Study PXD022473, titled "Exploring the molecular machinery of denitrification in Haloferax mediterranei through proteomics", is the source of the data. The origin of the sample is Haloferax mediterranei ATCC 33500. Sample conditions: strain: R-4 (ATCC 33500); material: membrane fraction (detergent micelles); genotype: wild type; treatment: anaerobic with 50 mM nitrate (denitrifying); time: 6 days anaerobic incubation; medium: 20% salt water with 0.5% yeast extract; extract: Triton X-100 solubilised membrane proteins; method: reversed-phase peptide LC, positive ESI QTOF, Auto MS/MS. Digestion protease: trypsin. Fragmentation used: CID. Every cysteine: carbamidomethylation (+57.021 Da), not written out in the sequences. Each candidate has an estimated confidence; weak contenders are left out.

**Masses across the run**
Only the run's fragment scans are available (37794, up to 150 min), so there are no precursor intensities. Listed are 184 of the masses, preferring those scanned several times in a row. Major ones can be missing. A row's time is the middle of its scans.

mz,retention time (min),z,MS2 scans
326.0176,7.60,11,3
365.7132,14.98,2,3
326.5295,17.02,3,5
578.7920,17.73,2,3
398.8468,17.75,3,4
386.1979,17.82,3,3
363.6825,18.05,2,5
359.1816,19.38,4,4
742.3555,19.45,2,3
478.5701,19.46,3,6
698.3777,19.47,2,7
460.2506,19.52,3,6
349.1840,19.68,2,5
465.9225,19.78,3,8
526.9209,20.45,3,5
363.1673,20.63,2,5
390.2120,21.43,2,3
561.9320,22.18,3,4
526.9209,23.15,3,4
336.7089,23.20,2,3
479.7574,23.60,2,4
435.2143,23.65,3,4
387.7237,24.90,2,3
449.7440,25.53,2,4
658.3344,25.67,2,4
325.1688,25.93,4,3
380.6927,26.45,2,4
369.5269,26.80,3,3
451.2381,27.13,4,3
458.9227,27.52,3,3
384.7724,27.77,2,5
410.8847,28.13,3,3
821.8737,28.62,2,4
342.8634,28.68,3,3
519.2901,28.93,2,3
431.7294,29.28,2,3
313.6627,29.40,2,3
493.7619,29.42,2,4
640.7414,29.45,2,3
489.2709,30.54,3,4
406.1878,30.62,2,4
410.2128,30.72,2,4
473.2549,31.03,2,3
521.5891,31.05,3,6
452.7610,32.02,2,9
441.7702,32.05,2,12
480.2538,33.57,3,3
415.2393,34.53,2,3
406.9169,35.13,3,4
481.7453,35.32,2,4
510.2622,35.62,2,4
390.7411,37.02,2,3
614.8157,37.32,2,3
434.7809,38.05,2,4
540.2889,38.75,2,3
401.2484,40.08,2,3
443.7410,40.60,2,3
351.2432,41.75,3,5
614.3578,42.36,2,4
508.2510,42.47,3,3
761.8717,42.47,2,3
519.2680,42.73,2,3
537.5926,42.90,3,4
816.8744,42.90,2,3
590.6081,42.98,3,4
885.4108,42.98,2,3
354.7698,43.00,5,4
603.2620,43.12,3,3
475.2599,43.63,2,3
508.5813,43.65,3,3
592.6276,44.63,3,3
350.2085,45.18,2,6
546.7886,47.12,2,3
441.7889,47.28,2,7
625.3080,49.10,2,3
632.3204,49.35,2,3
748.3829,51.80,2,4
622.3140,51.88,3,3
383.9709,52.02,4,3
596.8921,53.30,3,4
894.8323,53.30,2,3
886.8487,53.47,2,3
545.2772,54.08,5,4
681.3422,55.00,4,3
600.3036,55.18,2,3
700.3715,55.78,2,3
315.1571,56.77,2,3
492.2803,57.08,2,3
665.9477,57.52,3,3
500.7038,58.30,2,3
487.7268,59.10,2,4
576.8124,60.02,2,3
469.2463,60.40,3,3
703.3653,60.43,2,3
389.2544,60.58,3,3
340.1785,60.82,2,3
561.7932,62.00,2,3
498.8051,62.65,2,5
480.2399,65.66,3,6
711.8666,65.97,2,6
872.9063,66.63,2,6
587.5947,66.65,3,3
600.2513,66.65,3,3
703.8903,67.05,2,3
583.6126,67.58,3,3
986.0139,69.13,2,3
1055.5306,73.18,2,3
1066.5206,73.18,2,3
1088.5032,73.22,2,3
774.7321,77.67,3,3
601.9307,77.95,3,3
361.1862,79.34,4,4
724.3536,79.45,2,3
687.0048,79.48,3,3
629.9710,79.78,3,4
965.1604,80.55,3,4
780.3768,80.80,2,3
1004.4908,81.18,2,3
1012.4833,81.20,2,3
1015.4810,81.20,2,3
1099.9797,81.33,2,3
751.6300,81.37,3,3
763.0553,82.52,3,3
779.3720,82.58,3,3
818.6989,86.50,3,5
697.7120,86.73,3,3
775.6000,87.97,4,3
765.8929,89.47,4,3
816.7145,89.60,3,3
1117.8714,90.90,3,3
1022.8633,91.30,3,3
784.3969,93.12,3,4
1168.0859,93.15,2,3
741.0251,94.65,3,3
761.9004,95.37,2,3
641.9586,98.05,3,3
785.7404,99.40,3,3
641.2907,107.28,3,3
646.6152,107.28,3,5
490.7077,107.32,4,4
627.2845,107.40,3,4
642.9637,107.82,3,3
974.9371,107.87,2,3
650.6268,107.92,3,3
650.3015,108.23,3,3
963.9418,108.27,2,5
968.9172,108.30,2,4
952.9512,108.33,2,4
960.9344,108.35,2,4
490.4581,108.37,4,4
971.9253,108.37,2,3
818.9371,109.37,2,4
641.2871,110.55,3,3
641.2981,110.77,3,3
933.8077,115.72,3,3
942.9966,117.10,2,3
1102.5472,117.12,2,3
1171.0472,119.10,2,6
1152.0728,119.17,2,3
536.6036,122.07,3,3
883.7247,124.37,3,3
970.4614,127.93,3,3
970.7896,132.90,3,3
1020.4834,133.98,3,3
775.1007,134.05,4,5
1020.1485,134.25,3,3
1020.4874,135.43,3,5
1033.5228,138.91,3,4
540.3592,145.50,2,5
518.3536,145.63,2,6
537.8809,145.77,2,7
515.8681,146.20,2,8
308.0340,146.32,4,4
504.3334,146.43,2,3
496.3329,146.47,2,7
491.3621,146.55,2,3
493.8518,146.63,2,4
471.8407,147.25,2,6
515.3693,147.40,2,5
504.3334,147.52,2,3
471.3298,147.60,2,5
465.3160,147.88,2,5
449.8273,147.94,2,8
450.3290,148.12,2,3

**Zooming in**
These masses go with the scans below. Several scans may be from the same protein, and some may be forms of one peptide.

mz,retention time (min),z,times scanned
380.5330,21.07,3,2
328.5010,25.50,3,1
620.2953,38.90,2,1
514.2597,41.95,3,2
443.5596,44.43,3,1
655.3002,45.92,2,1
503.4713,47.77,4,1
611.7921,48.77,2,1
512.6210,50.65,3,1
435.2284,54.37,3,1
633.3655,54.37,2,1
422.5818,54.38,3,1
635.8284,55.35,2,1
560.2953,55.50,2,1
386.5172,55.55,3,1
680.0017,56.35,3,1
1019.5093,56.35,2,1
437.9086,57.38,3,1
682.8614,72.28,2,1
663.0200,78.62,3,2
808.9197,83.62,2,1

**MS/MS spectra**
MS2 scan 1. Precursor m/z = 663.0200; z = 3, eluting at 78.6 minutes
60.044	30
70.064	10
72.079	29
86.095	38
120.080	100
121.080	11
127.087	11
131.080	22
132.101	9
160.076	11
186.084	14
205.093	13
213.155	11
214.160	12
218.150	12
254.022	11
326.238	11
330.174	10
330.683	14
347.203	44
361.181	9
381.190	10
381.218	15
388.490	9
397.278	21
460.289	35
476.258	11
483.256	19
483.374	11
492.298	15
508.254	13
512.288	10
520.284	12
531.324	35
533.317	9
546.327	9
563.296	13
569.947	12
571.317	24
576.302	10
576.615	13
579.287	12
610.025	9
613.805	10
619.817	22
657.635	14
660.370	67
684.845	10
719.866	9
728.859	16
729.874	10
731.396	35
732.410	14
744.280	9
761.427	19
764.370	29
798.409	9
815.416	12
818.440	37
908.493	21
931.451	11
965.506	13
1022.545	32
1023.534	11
Top candidate: IGAPHSVVFGGFSAEALATR
Match probability: 99%
From: Acetate--CoA ligase (acs, I3R2Y1)
Ions assigned:
* 60.044 = immonium S
* 70.064 = immonium P
* 72.079 = immonium V
* 86.095 = immonium L/I
* 120.080 = immonium F
* 330.174 = y3-NH3
* 330.683 = y6++
* 347.203 = y3
* 381.218 = b8++
* 460.289 = y4
* 476.258 = b5
* 483.256 = b10++
* 520.284 = PHSVV internal
* 531.324 = y5
* 563.296 = b6
* 576.302 = b12-H2O++
* 613.805 = y12++
* 619.817 = b13-H2O++
* 660.370 = y6
* 719.866 = b15-H2O++
* 728.859 = b15++
* 731.396 = y7
* 761.427 = b8
* 764.370 = b16++
* 818.440 = y8
* 908.493 = b9
* 965.506 = b10
* 1022.545 = b11

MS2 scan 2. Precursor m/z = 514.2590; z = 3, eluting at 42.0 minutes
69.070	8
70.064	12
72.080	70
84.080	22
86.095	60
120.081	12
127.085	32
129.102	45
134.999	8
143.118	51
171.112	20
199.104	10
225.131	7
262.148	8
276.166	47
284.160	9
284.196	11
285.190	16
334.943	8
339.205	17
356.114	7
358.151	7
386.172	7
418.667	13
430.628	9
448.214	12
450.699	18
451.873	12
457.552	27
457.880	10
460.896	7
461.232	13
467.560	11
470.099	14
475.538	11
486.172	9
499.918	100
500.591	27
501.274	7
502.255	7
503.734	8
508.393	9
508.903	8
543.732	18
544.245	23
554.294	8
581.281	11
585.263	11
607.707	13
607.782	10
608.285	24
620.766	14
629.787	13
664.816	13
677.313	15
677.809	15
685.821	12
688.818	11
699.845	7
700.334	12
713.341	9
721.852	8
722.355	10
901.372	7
Top candidate: VAIK[Carbamyl]WEGEHGDTR
Match probability: 85%
From: Acetate--CoA ligase (acs, I3R2Y1)
Ions assigned:
* 72.080 = immonium V
* 86.095 = immonium L/I
* 143.118 = a2
* 171.112 = b2
* 276.166 = y2
* 284.196 = b3
* 386.172 = y7++
* 448.214 = y4
* 457.552 = y11+++
* 543.732 = y9++
* 620.766 = y10-NH3++
* 677.313 = y11-NH3++
* 677.809 = y11-NH3++ M+1
* 685.821 = y11++

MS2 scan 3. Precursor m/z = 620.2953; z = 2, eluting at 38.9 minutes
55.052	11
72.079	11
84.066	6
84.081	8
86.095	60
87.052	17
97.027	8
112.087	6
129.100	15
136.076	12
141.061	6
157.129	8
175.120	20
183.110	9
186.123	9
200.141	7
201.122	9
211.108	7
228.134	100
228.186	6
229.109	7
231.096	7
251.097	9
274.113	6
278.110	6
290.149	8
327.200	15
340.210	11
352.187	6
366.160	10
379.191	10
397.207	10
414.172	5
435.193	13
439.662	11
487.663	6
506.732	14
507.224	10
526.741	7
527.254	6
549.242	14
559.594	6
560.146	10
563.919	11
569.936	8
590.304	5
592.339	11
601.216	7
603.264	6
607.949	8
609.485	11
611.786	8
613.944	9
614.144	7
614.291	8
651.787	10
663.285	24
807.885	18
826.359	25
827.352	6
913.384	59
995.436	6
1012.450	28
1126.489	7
Top candidate: LNVSYNCVDR
Match probability: 99%
From: Acetate--CoA ligase (acs, I3R2Y1)
Ions assigned:
* 72.079 = immonium V
* 86.095 = immonium L/I
* 112.087 = immonium R-NH3
* 136.076 = immonium Y
* 175.120 = y1
* 200.141 = a2
* 211.108 = b2-NH3
* 228.134 = b2
* 290.149 = y2
* 327.200 = b3
* 397.207 = b4-NH3
* 506.732 = y8++
* 549.242 = y4
* 611.786 = parent-NH3++
* 663.285 = y5
* 826.359 = y6
* 913.384 = y7
* 995.436 = y8-NH3
* 1012.450 = y8
* 1126.489 = y9

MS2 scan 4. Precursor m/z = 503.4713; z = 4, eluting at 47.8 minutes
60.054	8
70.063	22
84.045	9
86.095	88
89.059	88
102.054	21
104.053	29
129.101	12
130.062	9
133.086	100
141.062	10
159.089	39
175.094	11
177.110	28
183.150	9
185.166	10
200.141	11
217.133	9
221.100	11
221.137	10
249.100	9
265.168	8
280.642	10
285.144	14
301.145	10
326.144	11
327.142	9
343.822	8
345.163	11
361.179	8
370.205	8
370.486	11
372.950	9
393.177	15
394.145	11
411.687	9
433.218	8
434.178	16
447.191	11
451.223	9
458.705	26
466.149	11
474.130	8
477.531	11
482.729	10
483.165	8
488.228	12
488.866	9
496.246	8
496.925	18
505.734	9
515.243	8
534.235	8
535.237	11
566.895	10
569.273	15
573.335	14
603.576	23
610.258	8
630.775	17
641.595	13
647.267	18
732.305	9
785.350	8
Top candidate: ANQHDWDDLMSEHAGER
Match probability: 90%
From: Acetate--CoA ligase (acs, I3R2Y1)
Ions assigned:
* 84.045 = immonium E-H2O
* 86.095 = immonium L/I
* 102.054 = immonium E
* 104.053 = immonium M
* 159.089 = immonium W
* 285.144 = y5++
* 361.179 = y3
* 393.177 = y7++
* 434.178 = b7++
* 447.191 = DLMS internal
* 458.705 = y8++
* 483.165 = b8-NH3++
* 515.243 = y9++
* 569.273 = y5
* 647.267 = y16+++
* 785.350 = y7

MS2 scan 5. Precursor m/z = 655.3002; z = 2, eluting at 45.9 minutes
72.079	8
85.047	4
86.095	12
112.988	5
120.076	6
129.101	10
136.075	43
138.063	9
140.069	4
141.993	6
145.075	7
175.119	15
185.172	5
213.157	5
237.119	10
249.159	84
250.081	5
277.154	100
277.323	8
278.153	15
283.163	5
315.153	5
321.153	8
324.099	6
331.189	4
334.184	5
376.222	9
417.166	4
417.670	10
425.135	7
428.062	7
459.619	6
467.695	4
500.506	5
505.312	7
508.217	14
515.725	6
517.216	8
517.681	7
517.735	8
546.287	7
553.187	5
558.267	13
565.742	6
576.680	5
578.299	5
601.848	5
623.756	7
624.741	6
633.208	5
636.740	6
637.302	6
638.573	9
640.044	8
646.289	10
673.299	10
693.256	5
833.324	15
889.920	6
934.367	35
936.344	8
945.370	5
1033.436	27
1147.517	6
Top candidate: YLVTCDGYYR
Match probability: 99%
From: Acetate--CoA ligase (acs, I3R2Y1)
Ions assigned:
* 72.079 = immonium V
* 86.095 = immonium L/I
* 136.075 = immonium Y
* 175.119 = y1
* 249.159 = a2
* 277.154 = b2
* 321.153 = y2-NH3
* 376.222 = b3
* 417.166 = y6++
* 467.695 = y7++
* 508.217 = y8-H2O++
* 558.267 = y4
* 637.302 = b5
* 646.289 = parent-H2O++
* 673.299 = y5
* 833.324 = y6
* 934.367 = y7
* 1033.436 = y8

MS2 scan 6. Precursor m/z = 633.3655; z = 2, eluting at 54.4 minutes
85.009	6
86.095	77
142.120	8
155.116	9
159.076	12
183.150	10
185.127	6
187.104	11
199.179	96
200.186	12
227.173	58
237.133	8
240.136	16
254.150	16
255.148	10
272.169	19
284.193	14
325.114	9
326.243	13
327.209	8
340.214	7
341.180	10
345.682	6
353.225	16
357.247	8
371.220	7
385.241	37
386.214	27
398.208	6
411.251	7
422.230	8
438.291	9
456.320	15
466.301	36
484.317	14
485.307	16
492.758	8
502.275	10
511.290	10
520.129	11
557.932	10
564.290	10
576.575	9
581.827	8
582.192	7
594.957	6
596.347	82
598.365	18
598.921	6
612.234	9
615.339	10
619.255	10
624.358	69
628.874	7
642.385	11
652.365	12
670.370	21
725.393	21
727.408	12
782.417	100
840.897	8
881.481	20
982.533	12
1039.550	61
Top candidate: LLGTVGEPINPR
Match probability: 99%
From: Acetate--CoA ligase (acs, I3R2Y1)
Ions assigned:
* 86.095 = immonium L/I
* 159.076 = GT internal
* 199.179 = a2
* 227.173 = b2
* 255.148 = y2-NH3
* 272.169 = y2
* 284.193 = b3
* 357.247 = a4
* 385.241 = b4
* 386.214 = y3
* 456.320 = a5
* 466.301 = b5-H2O
* 484.317 = b5
* 596.347 = y5
* 624.358 = parent-H2O++
* 652.365 = b7-H2O
* 670.370 = b7
* 725.393 = y6
* 782.417 = y7
* 881.481 = y8
* 982.533 = y9
* 1039.550 = y10

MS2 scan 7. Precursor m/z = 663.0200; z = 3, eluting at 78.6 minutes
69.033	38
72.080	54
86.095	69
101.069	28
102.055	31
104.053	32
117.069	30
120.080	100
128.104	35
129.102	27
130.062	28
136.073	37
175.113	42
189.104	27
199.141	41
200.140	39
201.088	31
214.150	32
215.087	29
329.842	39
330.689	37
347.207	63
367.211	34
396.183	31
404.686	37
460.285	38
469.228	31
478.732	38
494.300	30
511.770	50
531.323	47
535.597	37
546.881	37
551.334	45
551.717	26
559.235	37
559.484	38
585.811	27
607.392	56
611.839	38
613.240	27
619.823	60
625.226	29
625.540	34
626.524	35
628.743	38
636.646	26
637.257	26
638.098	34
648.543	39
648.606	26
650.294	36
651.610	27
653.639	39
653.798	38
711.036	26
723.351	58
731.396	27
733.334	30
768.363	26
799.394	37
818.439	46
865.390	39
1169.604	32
Same precursor as scan 1 and at about the same time. Shared peaks include scan 1's y3, y4, y5, y6++, y7 and y8.
Top candidate: IGAPHSVVFGGFSAEALATR
Match probability: 90%
From: Acetate--CoA ligase (acs, I3R2Y1)
Ions assigned:
* 72.080 = immonium V
* 86.095 = immonium L/I
* 102.055 = immonium E
* 120.080 = immonium F
* 330.689 = y6++
* 347.207 = y3
* 460.285 = y4
* 511.770 = b11++
* 531.323 = y5
* 619.823 = b13-H2O++
* 731.396 = y7
* 818.439 = y8
* 1169.604 = b12

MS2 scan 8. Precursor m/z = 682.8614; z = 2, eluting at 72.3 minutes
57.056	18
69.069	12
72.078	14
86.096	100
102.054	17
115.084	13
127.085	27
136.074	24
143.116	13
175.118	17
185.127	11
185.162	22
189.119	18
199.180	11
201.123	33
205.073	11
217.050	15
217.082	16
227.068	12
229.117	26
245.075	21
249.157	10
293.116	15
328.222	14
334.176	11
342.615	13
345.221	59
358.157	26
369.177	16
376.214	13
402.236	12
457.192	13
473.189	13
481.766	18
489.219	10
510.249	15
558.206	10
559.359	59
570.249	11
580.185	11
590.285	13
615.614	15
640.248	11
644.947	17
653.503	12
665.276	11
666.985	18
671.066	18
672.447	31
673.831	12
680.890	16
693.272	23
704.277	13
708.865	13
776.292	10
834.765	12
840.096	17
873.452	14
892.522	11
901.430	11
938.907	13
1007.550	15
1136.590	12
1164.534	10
Top candidate: IDEDGYITILGR
Match probability: 99%
From: a variant or close relative of Acetate--CoA ligase (acs, I3R2Y1)
Ions assigned:
* 86.096 = immonium L/I
* 102.054 = immonium E
* 136.074 = immonium Y
* 175.118 = y1
* 201.123 = a2
* 229.117 = b2
* 328.222 = ITI internal
* 334.176 = GYI internal
* 345.221 = y3
* 358.157 = b3
* 473.189 = b4
* 559.359 = y5
* 665.276 = a6
* 672.447 = y6
* 693.272 = b6
* 892.522 = y8
* 1007.550 = y9
* 1136.590 = y10

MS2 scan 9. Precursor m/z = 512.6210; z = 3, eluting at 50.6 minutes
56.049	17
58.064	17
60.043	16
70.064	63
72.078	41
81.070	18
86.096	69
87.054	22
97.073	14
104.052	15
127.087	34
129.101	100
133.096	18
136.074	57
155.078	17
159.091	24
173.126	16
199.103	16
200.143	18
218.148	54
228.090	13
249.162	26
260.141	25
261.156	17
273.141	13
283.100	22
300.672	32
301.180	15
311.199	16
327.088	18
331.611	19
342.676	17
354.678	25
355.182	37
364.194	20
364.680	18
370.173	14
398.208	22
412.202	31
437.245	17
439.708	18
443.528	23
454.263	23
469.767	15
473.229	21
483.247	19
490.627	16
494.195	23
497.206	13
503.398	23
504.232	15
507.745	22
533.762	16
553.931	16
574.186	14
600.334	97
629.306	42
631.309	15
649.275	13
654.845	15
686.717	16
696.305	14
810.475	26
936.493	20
Top candidate: MKPGSAGPPLPGIDAK
Match probability: 90%
From: Acetate--CoA ligase (acs, I3R2Y1)
Ions assigned:
* 60.043 = immonium S
* 70.064 = immonium P
* 86.096 = immonium L/I
* 104.052 = immonium M
* 129.101 = y1-H2O
* 218.148 = y2
* 260.141 = b2
* 300.672 = y6++
* 354.678 = b8-H2O++
* 370.173 = PGSAG internal
* 454.263 = y9++
* 600.334 = y6
* 629.306 = b7
* 810.475 = y8
* 936.493 = b10

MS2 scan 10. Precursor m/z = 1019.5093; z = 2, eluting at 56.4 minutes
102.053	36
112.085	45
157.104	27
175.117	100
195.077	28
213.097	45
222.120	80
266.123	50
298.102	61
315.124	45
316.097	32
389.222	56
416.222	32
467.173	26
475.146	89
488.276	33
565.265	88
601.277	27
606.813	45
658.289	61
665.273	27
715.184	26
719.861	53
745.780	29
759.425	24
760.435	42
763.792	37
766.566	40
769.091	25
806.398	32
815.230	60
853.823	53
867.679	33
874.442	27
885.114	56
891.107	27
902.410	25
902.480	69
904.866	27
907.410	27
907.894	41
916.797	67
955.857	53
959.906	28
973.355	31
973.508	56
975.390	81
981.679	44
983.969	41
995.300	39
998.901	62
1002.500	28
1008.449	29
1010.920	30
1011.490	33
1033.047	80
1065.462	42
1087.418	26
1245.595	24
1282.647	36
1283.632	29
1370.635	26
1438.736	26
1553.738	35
Top candidate: ANEGLDGVDHGVDATVVVDR
Match probability: 90%
From: Acetate--CoA ligase (acs, I3R2Y1)
Ions assigned:
* 102.053 = immonium E
* 112.085 = immonium R-NH3
* 175.117 = y1
* 298.102 = b3-NH3
* 315.124 = b3
* 488.276 = y4
* 719.861 = y14++
* 759.425 = y7
* 874.442 = y8
* 973.508 = y9
* 983.969 = y19++
* 1008.449 = b10
* 1065.462 = b11
* 1282.647 = y12
* 1438.736 = y14
* 1553.738 = y15

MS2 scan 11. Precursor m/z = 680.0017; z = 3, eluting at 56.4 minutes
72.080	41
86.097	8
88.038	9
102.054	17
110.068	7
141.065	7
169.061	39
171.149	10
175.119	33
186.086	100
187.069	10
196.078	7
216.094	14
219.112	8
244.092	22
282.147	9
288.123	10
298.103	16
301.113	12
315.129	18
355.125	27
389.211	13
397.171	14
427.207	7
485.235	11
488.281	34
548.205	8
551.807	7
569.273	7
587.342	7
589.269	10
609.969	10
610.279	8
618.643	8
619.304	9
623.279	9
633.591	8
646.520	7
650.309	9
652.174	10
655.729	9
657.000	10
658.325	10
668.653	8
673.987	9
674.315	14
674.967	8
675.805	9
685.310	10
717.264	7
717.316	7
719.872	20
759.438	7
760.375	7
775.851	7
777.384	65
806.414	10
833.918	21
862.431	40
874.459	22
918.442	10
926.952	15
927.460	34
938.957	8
Same neutral mass as scan 10, in a different charge state and at about the same time. Recurring here: scan 10's b3, y1, y4, y7, y8 and y14++.
Top candidate: ANEGLDGVDHGVDATVVVDR
Match probability: 99%
From: Acetate--CoA ligase (acs, I3R2Y1)
Ions assigned:
* 72.080 = immonium V
* 86.097 = immonium L/I
* 88.038 = immonium D
* 102.054 = immonium E
* 110.068 = immonium H
* 169.061 = b2-NH3
* 175.119 = y1
* 186.086 = b2
* 187.069 = EG internal
* 244.092 = NE internal
* 298.103 = b3-NH3
* 301.113 = NEG internal
* 315.129 = b3
* 355.125 = b4-NH3
* 389.211 = y3
* 485.235 = b5
* 488.281 = y4
* 587.342 = y5
* 673.987 = parent-H2O+++
* 674.315 = parent-NH3+++
* 675.805 = b14++
* 717.316 = b15-H2O++
* 719.872 = y14++
* 759.438 = y7
* 775.851 = b16++
* 777.384 = y15++
* 833.918 = y16++
* 862.431 = y17++
* 874.459 = y8
* 918.442 = y18-NH3++
* 926.952 = y18++

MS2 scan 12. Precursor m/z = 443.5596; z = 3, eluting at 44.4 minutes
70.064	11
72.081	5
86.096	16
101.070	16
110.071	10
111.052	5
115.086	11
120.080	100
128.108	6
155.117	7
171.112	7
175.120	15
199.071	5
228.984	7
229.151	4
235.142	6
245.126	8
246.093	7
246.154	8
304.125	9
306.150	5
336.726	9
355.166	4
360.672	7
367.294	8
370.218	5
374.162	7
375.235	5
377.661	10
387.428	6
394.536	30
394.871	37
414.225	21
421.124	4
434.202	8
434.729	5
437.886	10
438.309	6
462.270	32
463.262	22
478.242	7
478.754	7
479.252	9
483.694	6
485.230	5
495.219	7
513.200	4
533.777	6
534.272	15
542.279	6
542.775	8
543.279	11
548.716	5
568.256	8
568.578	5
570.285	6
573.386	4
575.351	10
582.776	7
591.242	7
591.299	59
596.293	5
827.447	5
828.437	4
Top candidate: FPEQHDLSSLR
Match probability: 99%
From: Acetate--CoA ligase (acs, I3R2Y1)
Ions assigned:
* 70.064 = immonium P
* 86.096 = immonium L/I
* 101.070 = immonium Q
* 110.071 = immonium H
* 120.080 = immonium F
* 175.120 = y1
* 245.126 = b2
* 375.235 = y3
* 377.661 = b6++
* 394.536 = y10+++
* 394.871 = y10+++ M+1
* 414.225 = y7++
* 434.202 = b7++
* 437.886 = parent-NH3+++
* 462.270 = y4
* 478.242 = y8++
* 533.777 = y9-H2O++
* 542.775 = y9++
* 543.279 = y9++ M+1
* 575.351 = y5
* 582.776 = y10-NH3++
* 591.299 = y10++
* 827.447 = y7

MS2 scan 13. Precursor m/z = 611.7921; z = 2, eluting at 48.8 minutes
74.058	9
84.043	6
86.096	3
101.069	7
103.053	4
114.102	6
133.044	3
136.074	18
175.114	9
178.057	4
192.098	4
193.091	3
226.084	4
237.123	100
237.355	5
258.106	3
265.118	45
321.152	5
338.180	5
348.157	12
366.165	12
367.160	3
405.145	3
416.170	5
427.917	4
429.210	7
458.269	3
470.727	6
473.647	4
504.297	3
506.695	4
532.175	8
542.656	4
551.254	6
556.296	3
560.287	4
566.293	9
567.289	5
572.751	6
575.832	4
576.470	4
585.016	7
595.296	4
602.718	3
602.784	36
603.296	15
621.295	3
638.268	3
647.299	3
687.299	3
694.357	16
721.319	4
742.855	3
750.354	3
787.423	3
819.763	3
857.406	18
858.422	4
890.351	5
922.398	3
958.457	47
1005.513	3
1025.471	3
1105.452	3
Top candidate: TYTYQDLYR
Match probability: 99%
From: Acetate--CoA ligase (acs, I3R2Y1)
Ions assigned:
* 84.043 = immonium Q-NH3
* 86.096 = immonium L/I
* 136.074 = immonium Y
* 237.123 = a2
* 265.118 = b2
* 321.152 = y2-NH3
* 338.180 = y2
* 348.157 = b3-H2O
* 366.165 = b3
* 429.210 = y6++
* 470.727 = y7-H2O++
* 566.293 = y4
* 602.784 = parent-H2O++
* 694.357 = y5
* 857.406 = y6
* 958.457 = y7

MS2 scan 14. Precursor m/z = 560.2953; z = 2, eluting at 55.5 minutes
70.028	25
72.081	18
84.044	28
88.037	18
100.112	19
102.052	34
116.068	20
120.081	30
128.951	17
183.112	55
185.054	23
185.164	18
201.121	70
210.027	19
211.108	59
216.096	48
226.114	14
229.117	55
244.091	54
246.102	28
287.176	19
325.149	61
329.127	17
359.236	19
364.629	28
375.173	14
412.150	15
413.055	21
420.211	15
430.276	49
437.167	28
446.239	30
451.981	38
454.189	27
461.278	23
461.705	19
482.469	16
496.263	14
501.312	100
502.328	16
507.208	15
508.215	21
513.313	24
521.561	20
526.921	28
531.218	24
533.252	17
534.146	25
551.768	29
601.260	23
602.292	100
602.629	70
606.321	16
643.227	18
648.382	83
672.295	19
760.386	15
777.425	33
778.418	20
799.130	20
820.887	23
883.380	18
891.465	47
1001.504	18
Top candidate: EVNEFAAALR
Match probability: 99%
From: Acetate--CoA ligase (acs, I3R2Y1)
Ions assigned:
* 72.081 = immonium V
* 84.044 = immonium E-H2O
* 120.081 = immonium F
* 201.121 = a2
* 211.108 = b2-H2O
* 229.117 = b2
* 325.149 = b3-H2O
* 359.236 = y3
* 430.276 = y4
* 446.239 = y8++
* 454.189 = b4-H2O
* 501.312 = y5
* 601.260 = b5-H2O
* 648.382 = y6
* 672.295 = b6-H2O
* 760.386 = y7-NH3
* 777.425 = y7
* 891.465 = y8

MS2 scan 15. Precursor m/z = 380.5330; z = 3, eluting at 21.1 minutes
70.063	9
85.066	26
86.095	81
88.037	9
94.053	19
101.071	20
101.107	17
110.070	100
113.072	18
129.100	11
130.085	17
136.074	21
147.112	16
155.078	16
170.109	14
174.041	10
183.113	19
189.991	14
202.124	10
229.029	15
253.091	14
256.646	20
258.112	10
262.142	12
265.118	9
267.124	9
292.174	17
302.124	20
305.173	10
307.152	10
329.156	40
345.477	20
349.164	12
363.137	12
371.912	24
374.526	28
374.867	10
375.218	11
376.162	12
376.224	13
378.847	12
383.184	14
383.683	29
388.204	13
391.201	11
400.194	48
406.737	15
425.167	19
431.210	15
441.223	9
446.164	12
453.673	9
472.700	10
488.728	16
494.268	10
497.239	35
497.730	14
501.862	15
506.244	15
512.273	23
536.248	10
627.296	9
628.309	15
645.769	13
Top candidate: RGDALDHLDK
Match probability: 99%
From: Acetate--CoA ligase (acs, I3R2Y1)
Ions assigned:
* 86.095 = immonium L/I
* 101.107 = immonium K
* 110.070 = immonium H
* 129.100 = y1-H2O
* 130.085 = y1-NH3
* 147.112 = y1
* 253.091 = DH internal
* 256.646 = y4++
* 262.142 = y2
* 329.156 = b3
* 374.526 = parent-H2O+++
* 375.218 = y3
* 383.184 = b7++
* 400.194 = b4
* 431.210 = b8-NH3++
* 488.728 = b9-NH3++
* 494.268 = y4-H2O
* 497.239 = b9++
* 512.273 = y4
* 628.309 = b6

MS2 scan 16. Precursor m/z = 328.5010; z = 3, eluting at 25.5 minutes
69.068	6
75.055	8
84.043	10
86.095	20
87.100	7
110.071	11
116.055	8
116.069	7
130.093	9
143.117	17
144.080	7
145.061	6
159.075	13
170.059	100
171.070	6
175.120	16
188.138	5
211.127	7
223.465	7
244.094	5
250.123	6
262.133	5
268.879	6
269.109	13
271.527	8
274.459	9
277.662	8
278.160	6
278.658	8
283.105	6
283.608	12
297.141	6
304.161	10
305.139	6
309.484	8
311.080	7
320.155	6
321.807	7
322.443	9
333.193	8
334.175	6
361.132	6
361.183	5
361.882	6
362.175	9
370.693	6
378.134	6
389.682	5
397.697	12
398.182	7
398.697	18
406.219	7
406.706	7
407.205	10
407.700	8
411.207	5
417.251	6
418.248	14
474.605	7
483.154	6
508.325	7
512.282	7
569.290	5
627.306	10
Top candidate: GDALDHLDK
Match probability: 40%
From: Acetate--CoA ligase (acs, I3R2Y1), if the peptide is right
Ions assigned:
* 86.095 = immonium L/I
* 110.071 = immonium H
* 145.061 = a2
* 244.094 = b3
* 305.139 = b6++
* 370.693 = y6++
* 406.219 = y7++
* 512.282 = y4
* 627.306 = y5

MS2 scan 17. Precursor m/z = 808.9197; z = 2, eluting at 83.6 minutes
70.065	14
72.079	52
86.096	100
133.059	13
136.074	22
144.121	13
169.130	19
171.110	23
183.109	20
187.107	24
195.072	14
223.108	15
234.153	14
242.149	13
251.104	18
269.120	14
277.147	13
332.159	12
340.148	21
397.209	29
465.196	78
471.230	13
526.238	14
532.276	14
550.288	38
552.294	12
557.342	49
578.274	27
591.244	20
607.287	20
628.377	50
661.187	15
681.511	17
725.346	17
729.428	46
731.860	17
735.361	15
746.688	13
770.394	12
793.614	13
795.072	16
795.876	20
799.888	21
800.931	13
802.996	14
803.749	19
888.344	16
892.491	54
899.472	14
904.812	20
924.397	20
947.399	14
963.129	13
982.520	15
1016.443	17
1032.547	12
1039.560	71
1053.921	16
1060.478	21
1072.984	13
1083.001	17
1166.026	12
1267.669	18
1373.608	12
Top candidate: YSVDIFYTAPTAIR
Match probability: 99%
From: Acetate--CoA ligase (acs, I3R2Y1)
Ions assigned:
* 70.065 = immonium P
* 72.079 = immonium V
* 86.096 = immonium L/I
* 136.074 = immonium Y
* 187.107 = SV internal
* 223.108 = a2
* 251.104 = b2
* 332.159 = b3-H2O
* 465.196 = b4
* 550.288 = a5
* 557.342 = y5
* 578.274 = b5
* 628.377 = y6
* 725.346 = b6
* 729.428 = y7
* 892.491 = y8
* 1039.560 = y9
* 1267.669 = y11

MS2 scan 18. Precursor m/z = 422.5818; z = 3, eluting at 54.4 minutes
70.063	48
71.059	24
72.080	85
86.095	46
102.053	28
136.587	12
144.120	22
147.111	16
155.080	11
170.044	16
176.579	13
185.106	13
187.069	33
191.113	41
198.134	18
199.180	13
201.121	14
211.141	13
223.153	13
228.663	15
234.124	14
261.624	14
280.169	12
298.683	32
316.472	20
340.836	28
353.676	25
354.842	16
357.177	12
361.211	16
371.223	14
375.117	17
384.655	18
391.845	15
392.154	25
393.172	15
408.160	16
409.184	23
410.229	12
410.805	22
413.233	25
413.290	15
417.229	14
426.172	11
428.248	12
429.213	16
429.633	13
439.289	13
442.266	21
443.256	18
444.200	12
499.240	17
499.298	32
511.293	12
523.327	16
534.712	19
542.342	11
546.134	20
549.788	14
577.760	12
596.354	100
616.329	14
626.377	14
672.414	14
Top candidate: LLGTVGEPINPR
Match probability: 60%
From: Acetate--CoA ligase (acs, I3R2Y1), if the peptide is right
Ions assigned:
* 70.063 = immonium P
* 72.080 = immonium V
* 86.095 = immonium L/I
* 199.180 = a2
* 298.683 = y5++
* 499.298 = y4
* 523.327 = b6-H2O
* 596.354 = y5

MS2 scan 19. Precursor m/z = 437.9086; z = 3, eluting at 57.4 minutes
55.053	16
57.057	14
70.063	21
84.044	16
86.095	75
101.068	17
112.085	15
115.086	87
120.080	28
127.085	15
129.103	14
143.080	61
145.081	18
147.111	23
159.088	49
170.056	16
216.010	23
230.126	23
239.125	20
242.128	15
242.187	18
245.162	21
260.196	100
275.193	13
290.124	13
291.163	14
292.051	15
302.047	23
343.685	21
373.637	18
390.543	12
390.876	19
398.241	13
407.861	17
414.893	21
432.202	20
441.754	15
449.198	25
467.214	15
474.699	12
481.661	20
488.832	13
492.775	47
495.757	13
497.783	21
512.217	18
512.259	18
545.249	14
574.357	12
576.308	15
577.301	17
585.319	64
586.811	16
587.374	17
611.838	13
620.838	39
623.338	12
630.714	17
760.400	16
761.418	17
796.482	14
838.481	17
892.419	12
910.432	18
Top candidate: AAWTSHAVLDIK
Match probability: 99%
From: Acetate--CoA ligase (acs, I3R2Y1)
Ions assigned:
* 86.095 = immonium L/I
* 115.086 = a2
* 129.103 = y1-H2O
* 143.080 = b2
* 147.111 = y1
* 242.187 = y2-H2O
* 260.196 = y2
* 398.241 = y7++
* 441.754 = y8++
* 576.308 = y10-H2O++
* 585.319 = y10++
* 587.374 = y5
* 611.838 = y11-H2O++
* 620.838 = y11++

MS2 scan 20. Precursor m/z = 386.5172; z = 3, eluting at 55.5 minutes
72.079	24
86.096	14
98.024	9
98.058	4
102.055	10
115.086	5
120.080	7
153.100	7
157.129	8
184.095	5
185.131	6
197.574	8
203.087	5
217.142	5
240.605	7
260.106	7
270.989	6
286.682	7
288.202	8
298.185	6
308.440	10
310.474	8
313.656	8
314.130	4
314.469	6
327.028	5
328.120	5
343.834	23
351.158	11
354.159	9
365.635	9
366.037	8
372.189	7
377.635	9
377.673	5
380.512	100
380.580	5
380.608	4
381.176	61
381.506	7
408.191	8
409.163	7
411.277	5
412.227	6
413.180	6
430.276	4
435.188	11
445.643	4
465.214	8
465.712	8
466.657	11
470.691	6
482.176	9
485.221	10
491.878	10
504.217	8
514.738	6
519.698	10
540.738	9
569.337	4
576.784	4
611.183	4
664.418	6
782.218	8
Top candidate: unknown

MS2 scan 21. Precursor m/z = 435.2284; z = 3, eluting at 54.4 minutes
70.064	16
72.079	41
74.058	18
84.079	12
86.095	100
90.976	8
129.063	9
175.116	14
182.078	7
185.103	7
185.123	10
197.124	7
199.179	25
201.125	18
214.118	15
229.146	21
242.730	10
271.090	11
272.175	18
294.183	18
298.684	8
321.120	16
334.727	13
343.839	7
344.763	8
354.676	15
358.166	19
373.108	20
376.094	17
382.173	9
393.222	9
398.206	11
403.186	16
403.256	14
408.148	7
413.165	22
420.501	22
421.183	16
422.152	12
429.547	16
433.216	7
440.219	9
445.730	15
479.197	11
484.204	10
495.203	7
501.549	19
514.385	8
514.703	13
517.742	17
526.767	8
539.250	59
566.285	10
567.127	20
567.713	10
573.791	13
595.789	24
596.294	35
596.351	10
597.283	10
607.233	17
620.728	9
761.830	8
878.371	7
Top candidate: LLGTVGEPINPR with a calcium ion in place of two protons (+37.947 Da); the site is not settled
Match probability: 90%
From: Acetate--CoA ligase (acs, I3R2Y1)
Ions assigned:
* 70.064 = immonium P
* 72.079 = immonium V
* 86.095 = immonium L/I
* 175.116 = y1
* 199.179 = a2
* 272.175 = y2
* 298.684 = y5++
* 382.173 = y6++
* 429.547 = parent-NH3+++
* 539.250 = y10++
* 595.789 = y11++
* 596.294 = y11++ M+1
* 596.351 = y5

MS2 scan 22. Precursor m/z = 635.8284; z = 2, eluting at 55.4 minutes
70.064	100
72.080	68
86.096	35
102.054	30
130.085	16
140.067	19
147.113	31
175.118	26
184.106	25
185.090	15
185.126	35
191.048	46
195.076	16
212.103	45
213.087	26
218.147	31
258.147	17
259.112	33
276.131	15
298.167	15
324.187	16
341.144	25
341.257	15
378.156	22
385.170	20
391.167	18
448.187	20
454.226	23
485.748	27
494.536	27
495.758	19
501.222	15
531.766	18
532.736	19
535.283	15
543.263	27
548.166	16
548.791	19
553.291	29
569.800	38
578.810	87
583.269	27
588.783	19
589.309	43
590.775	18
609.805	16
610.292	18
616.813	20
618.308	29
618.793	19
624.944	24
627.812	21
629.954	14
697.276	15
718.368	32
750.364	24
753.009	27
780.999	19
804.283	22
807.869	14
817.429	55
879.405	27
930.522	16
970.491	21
Top candidate: NPEIVEEIEAK
Match probability: 99%
From: a variant or close relative of Acetate--CoA ligase (acs, I3R2Y1)
Ions assigned:
* 70.064 = immonium P
* 72.080 = immonium V
* 86.096 = immonium L/I
* 102.054 = immonium E
* 130.085 = y1-NH3
* 147.113 = y1
* 184.106 = a2
* 195.076 = b2-NH3
* 212.103 = b2
* 218.147 = y2
* 341.144 = b3
* 454.226 = b4
* 501.222 = EEIE internal
* 535.283 = b5-H2O
* 553.291 = b5
* 569.800 = y10-H2O++
* 578.810 = y10++
* 589.309 = y5
* 718.368 = y6
* 817.429 = y7
* 930.522 = y8

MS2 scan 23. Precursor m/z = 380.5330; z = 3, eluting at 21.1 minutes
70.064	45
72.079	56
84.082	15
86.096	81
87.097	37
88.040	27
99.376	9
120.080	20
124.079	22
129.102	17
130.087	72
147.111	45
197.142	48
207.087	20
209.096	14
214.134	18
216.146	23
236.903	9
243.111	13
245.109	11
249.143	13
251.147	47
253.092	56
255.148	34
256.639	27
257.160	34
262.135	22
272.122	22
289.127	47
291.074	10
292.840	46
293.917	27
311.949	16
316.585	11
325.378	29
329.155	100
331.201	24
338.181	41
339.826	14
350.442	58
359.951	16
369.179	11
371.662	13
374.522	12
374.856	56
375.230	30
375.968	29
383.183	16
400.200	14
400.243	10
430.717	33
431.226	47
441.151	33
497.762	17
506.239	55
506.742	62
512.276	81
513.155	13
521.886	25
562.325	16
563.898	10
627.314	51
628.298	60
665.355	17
Same precursor as scan 15 and at about the same time. The peaks in common include scan 15's b3, b4, b6, b7++, y1, y2, y4 and y4++.
Top candidate: RGDALDHLDK
Match probability: 99%
From: Acetate--CoA ligase (acs, I3R2Y1)
Ions assigned:
* 86.096 = immonium L/I
* 129.102 = y1-H2O
* 130.087 = y1-NH3
* 147.111 = y1
* 214.134 = b2
* 245.109 = y2-NH3
* 256.639 = y4++
* 262.135 = y2
* 329.155 = b3
* 374.522 = parent-H2O+++
* 374.856 = parent-NH3+++
* 375.230 = y3
* 383.183 = b7++
* 400.200 = b4
* 430.717 = b8-H2O++
* 512.276 = y4
* 627.314 = y5
* 628.298 = b6

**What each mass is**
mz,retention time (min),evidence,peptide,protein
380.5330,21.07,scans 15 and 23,RGDALDHLDK,acs
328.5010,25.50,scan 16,GDALDHLDK (only a guess),"acs, if the peptide is right"
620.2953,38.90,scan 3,LNVSYNCVDR,acs
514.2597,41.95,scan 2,VAIK[Carbamyl]WEGEHGDTR,acs
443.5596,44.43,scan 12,FPEQHDLSSLR,acs
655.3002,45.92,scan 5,YLVTCDGYYR,acs
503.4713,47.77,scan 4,ANQHDWDDLMSEHAGER,acs
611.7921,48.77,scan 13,TYTYQDLYR,acs
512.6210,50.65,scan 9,MKPGSAGPPLPGIDAK,acs
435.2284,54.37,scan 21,LLGTVGEPINPR with a calcium ion in place of two protons (+37.947 Da) (unlocalised),acs
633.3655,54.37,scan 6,LLGTVGEPINPR,acs
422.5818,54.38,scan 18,LLGTVGEPINPR (uncertain),"acs, if the peptide is right"
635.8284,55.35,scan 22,NPEIVEEIEAK,a variant or close relative of acs
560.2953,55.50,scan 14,EVNEFAAALR,acs
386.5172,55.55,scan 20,unknown,-
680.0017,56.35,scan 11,ANEGLDGVDHGVDATVVVDR,acs
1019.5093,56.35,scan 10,ANEGLDGVDHGVDATVVVDR,acs
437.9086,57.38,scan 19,AAWTSHAVLDIK,acs
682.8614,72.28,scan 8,IDEDGYITILGR,a variant or close relative of acs
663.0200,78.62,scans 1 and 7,IGAPHSVVFGGFSAEALATR,acs
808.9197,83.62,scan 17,YSVDIFYTAPTAIR,acs

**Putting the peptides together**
- Scans 1, 2, 3, 4, 5, 6, 7, 8, 9, 10, 11, 12, 13, 14, 15, 17, 19, 21, 22 and 23: 16 peptides of Acetate--CoA ligase (acs, I3R2Y1) or of its close relatives. Scans 16 and 18 may belong here too.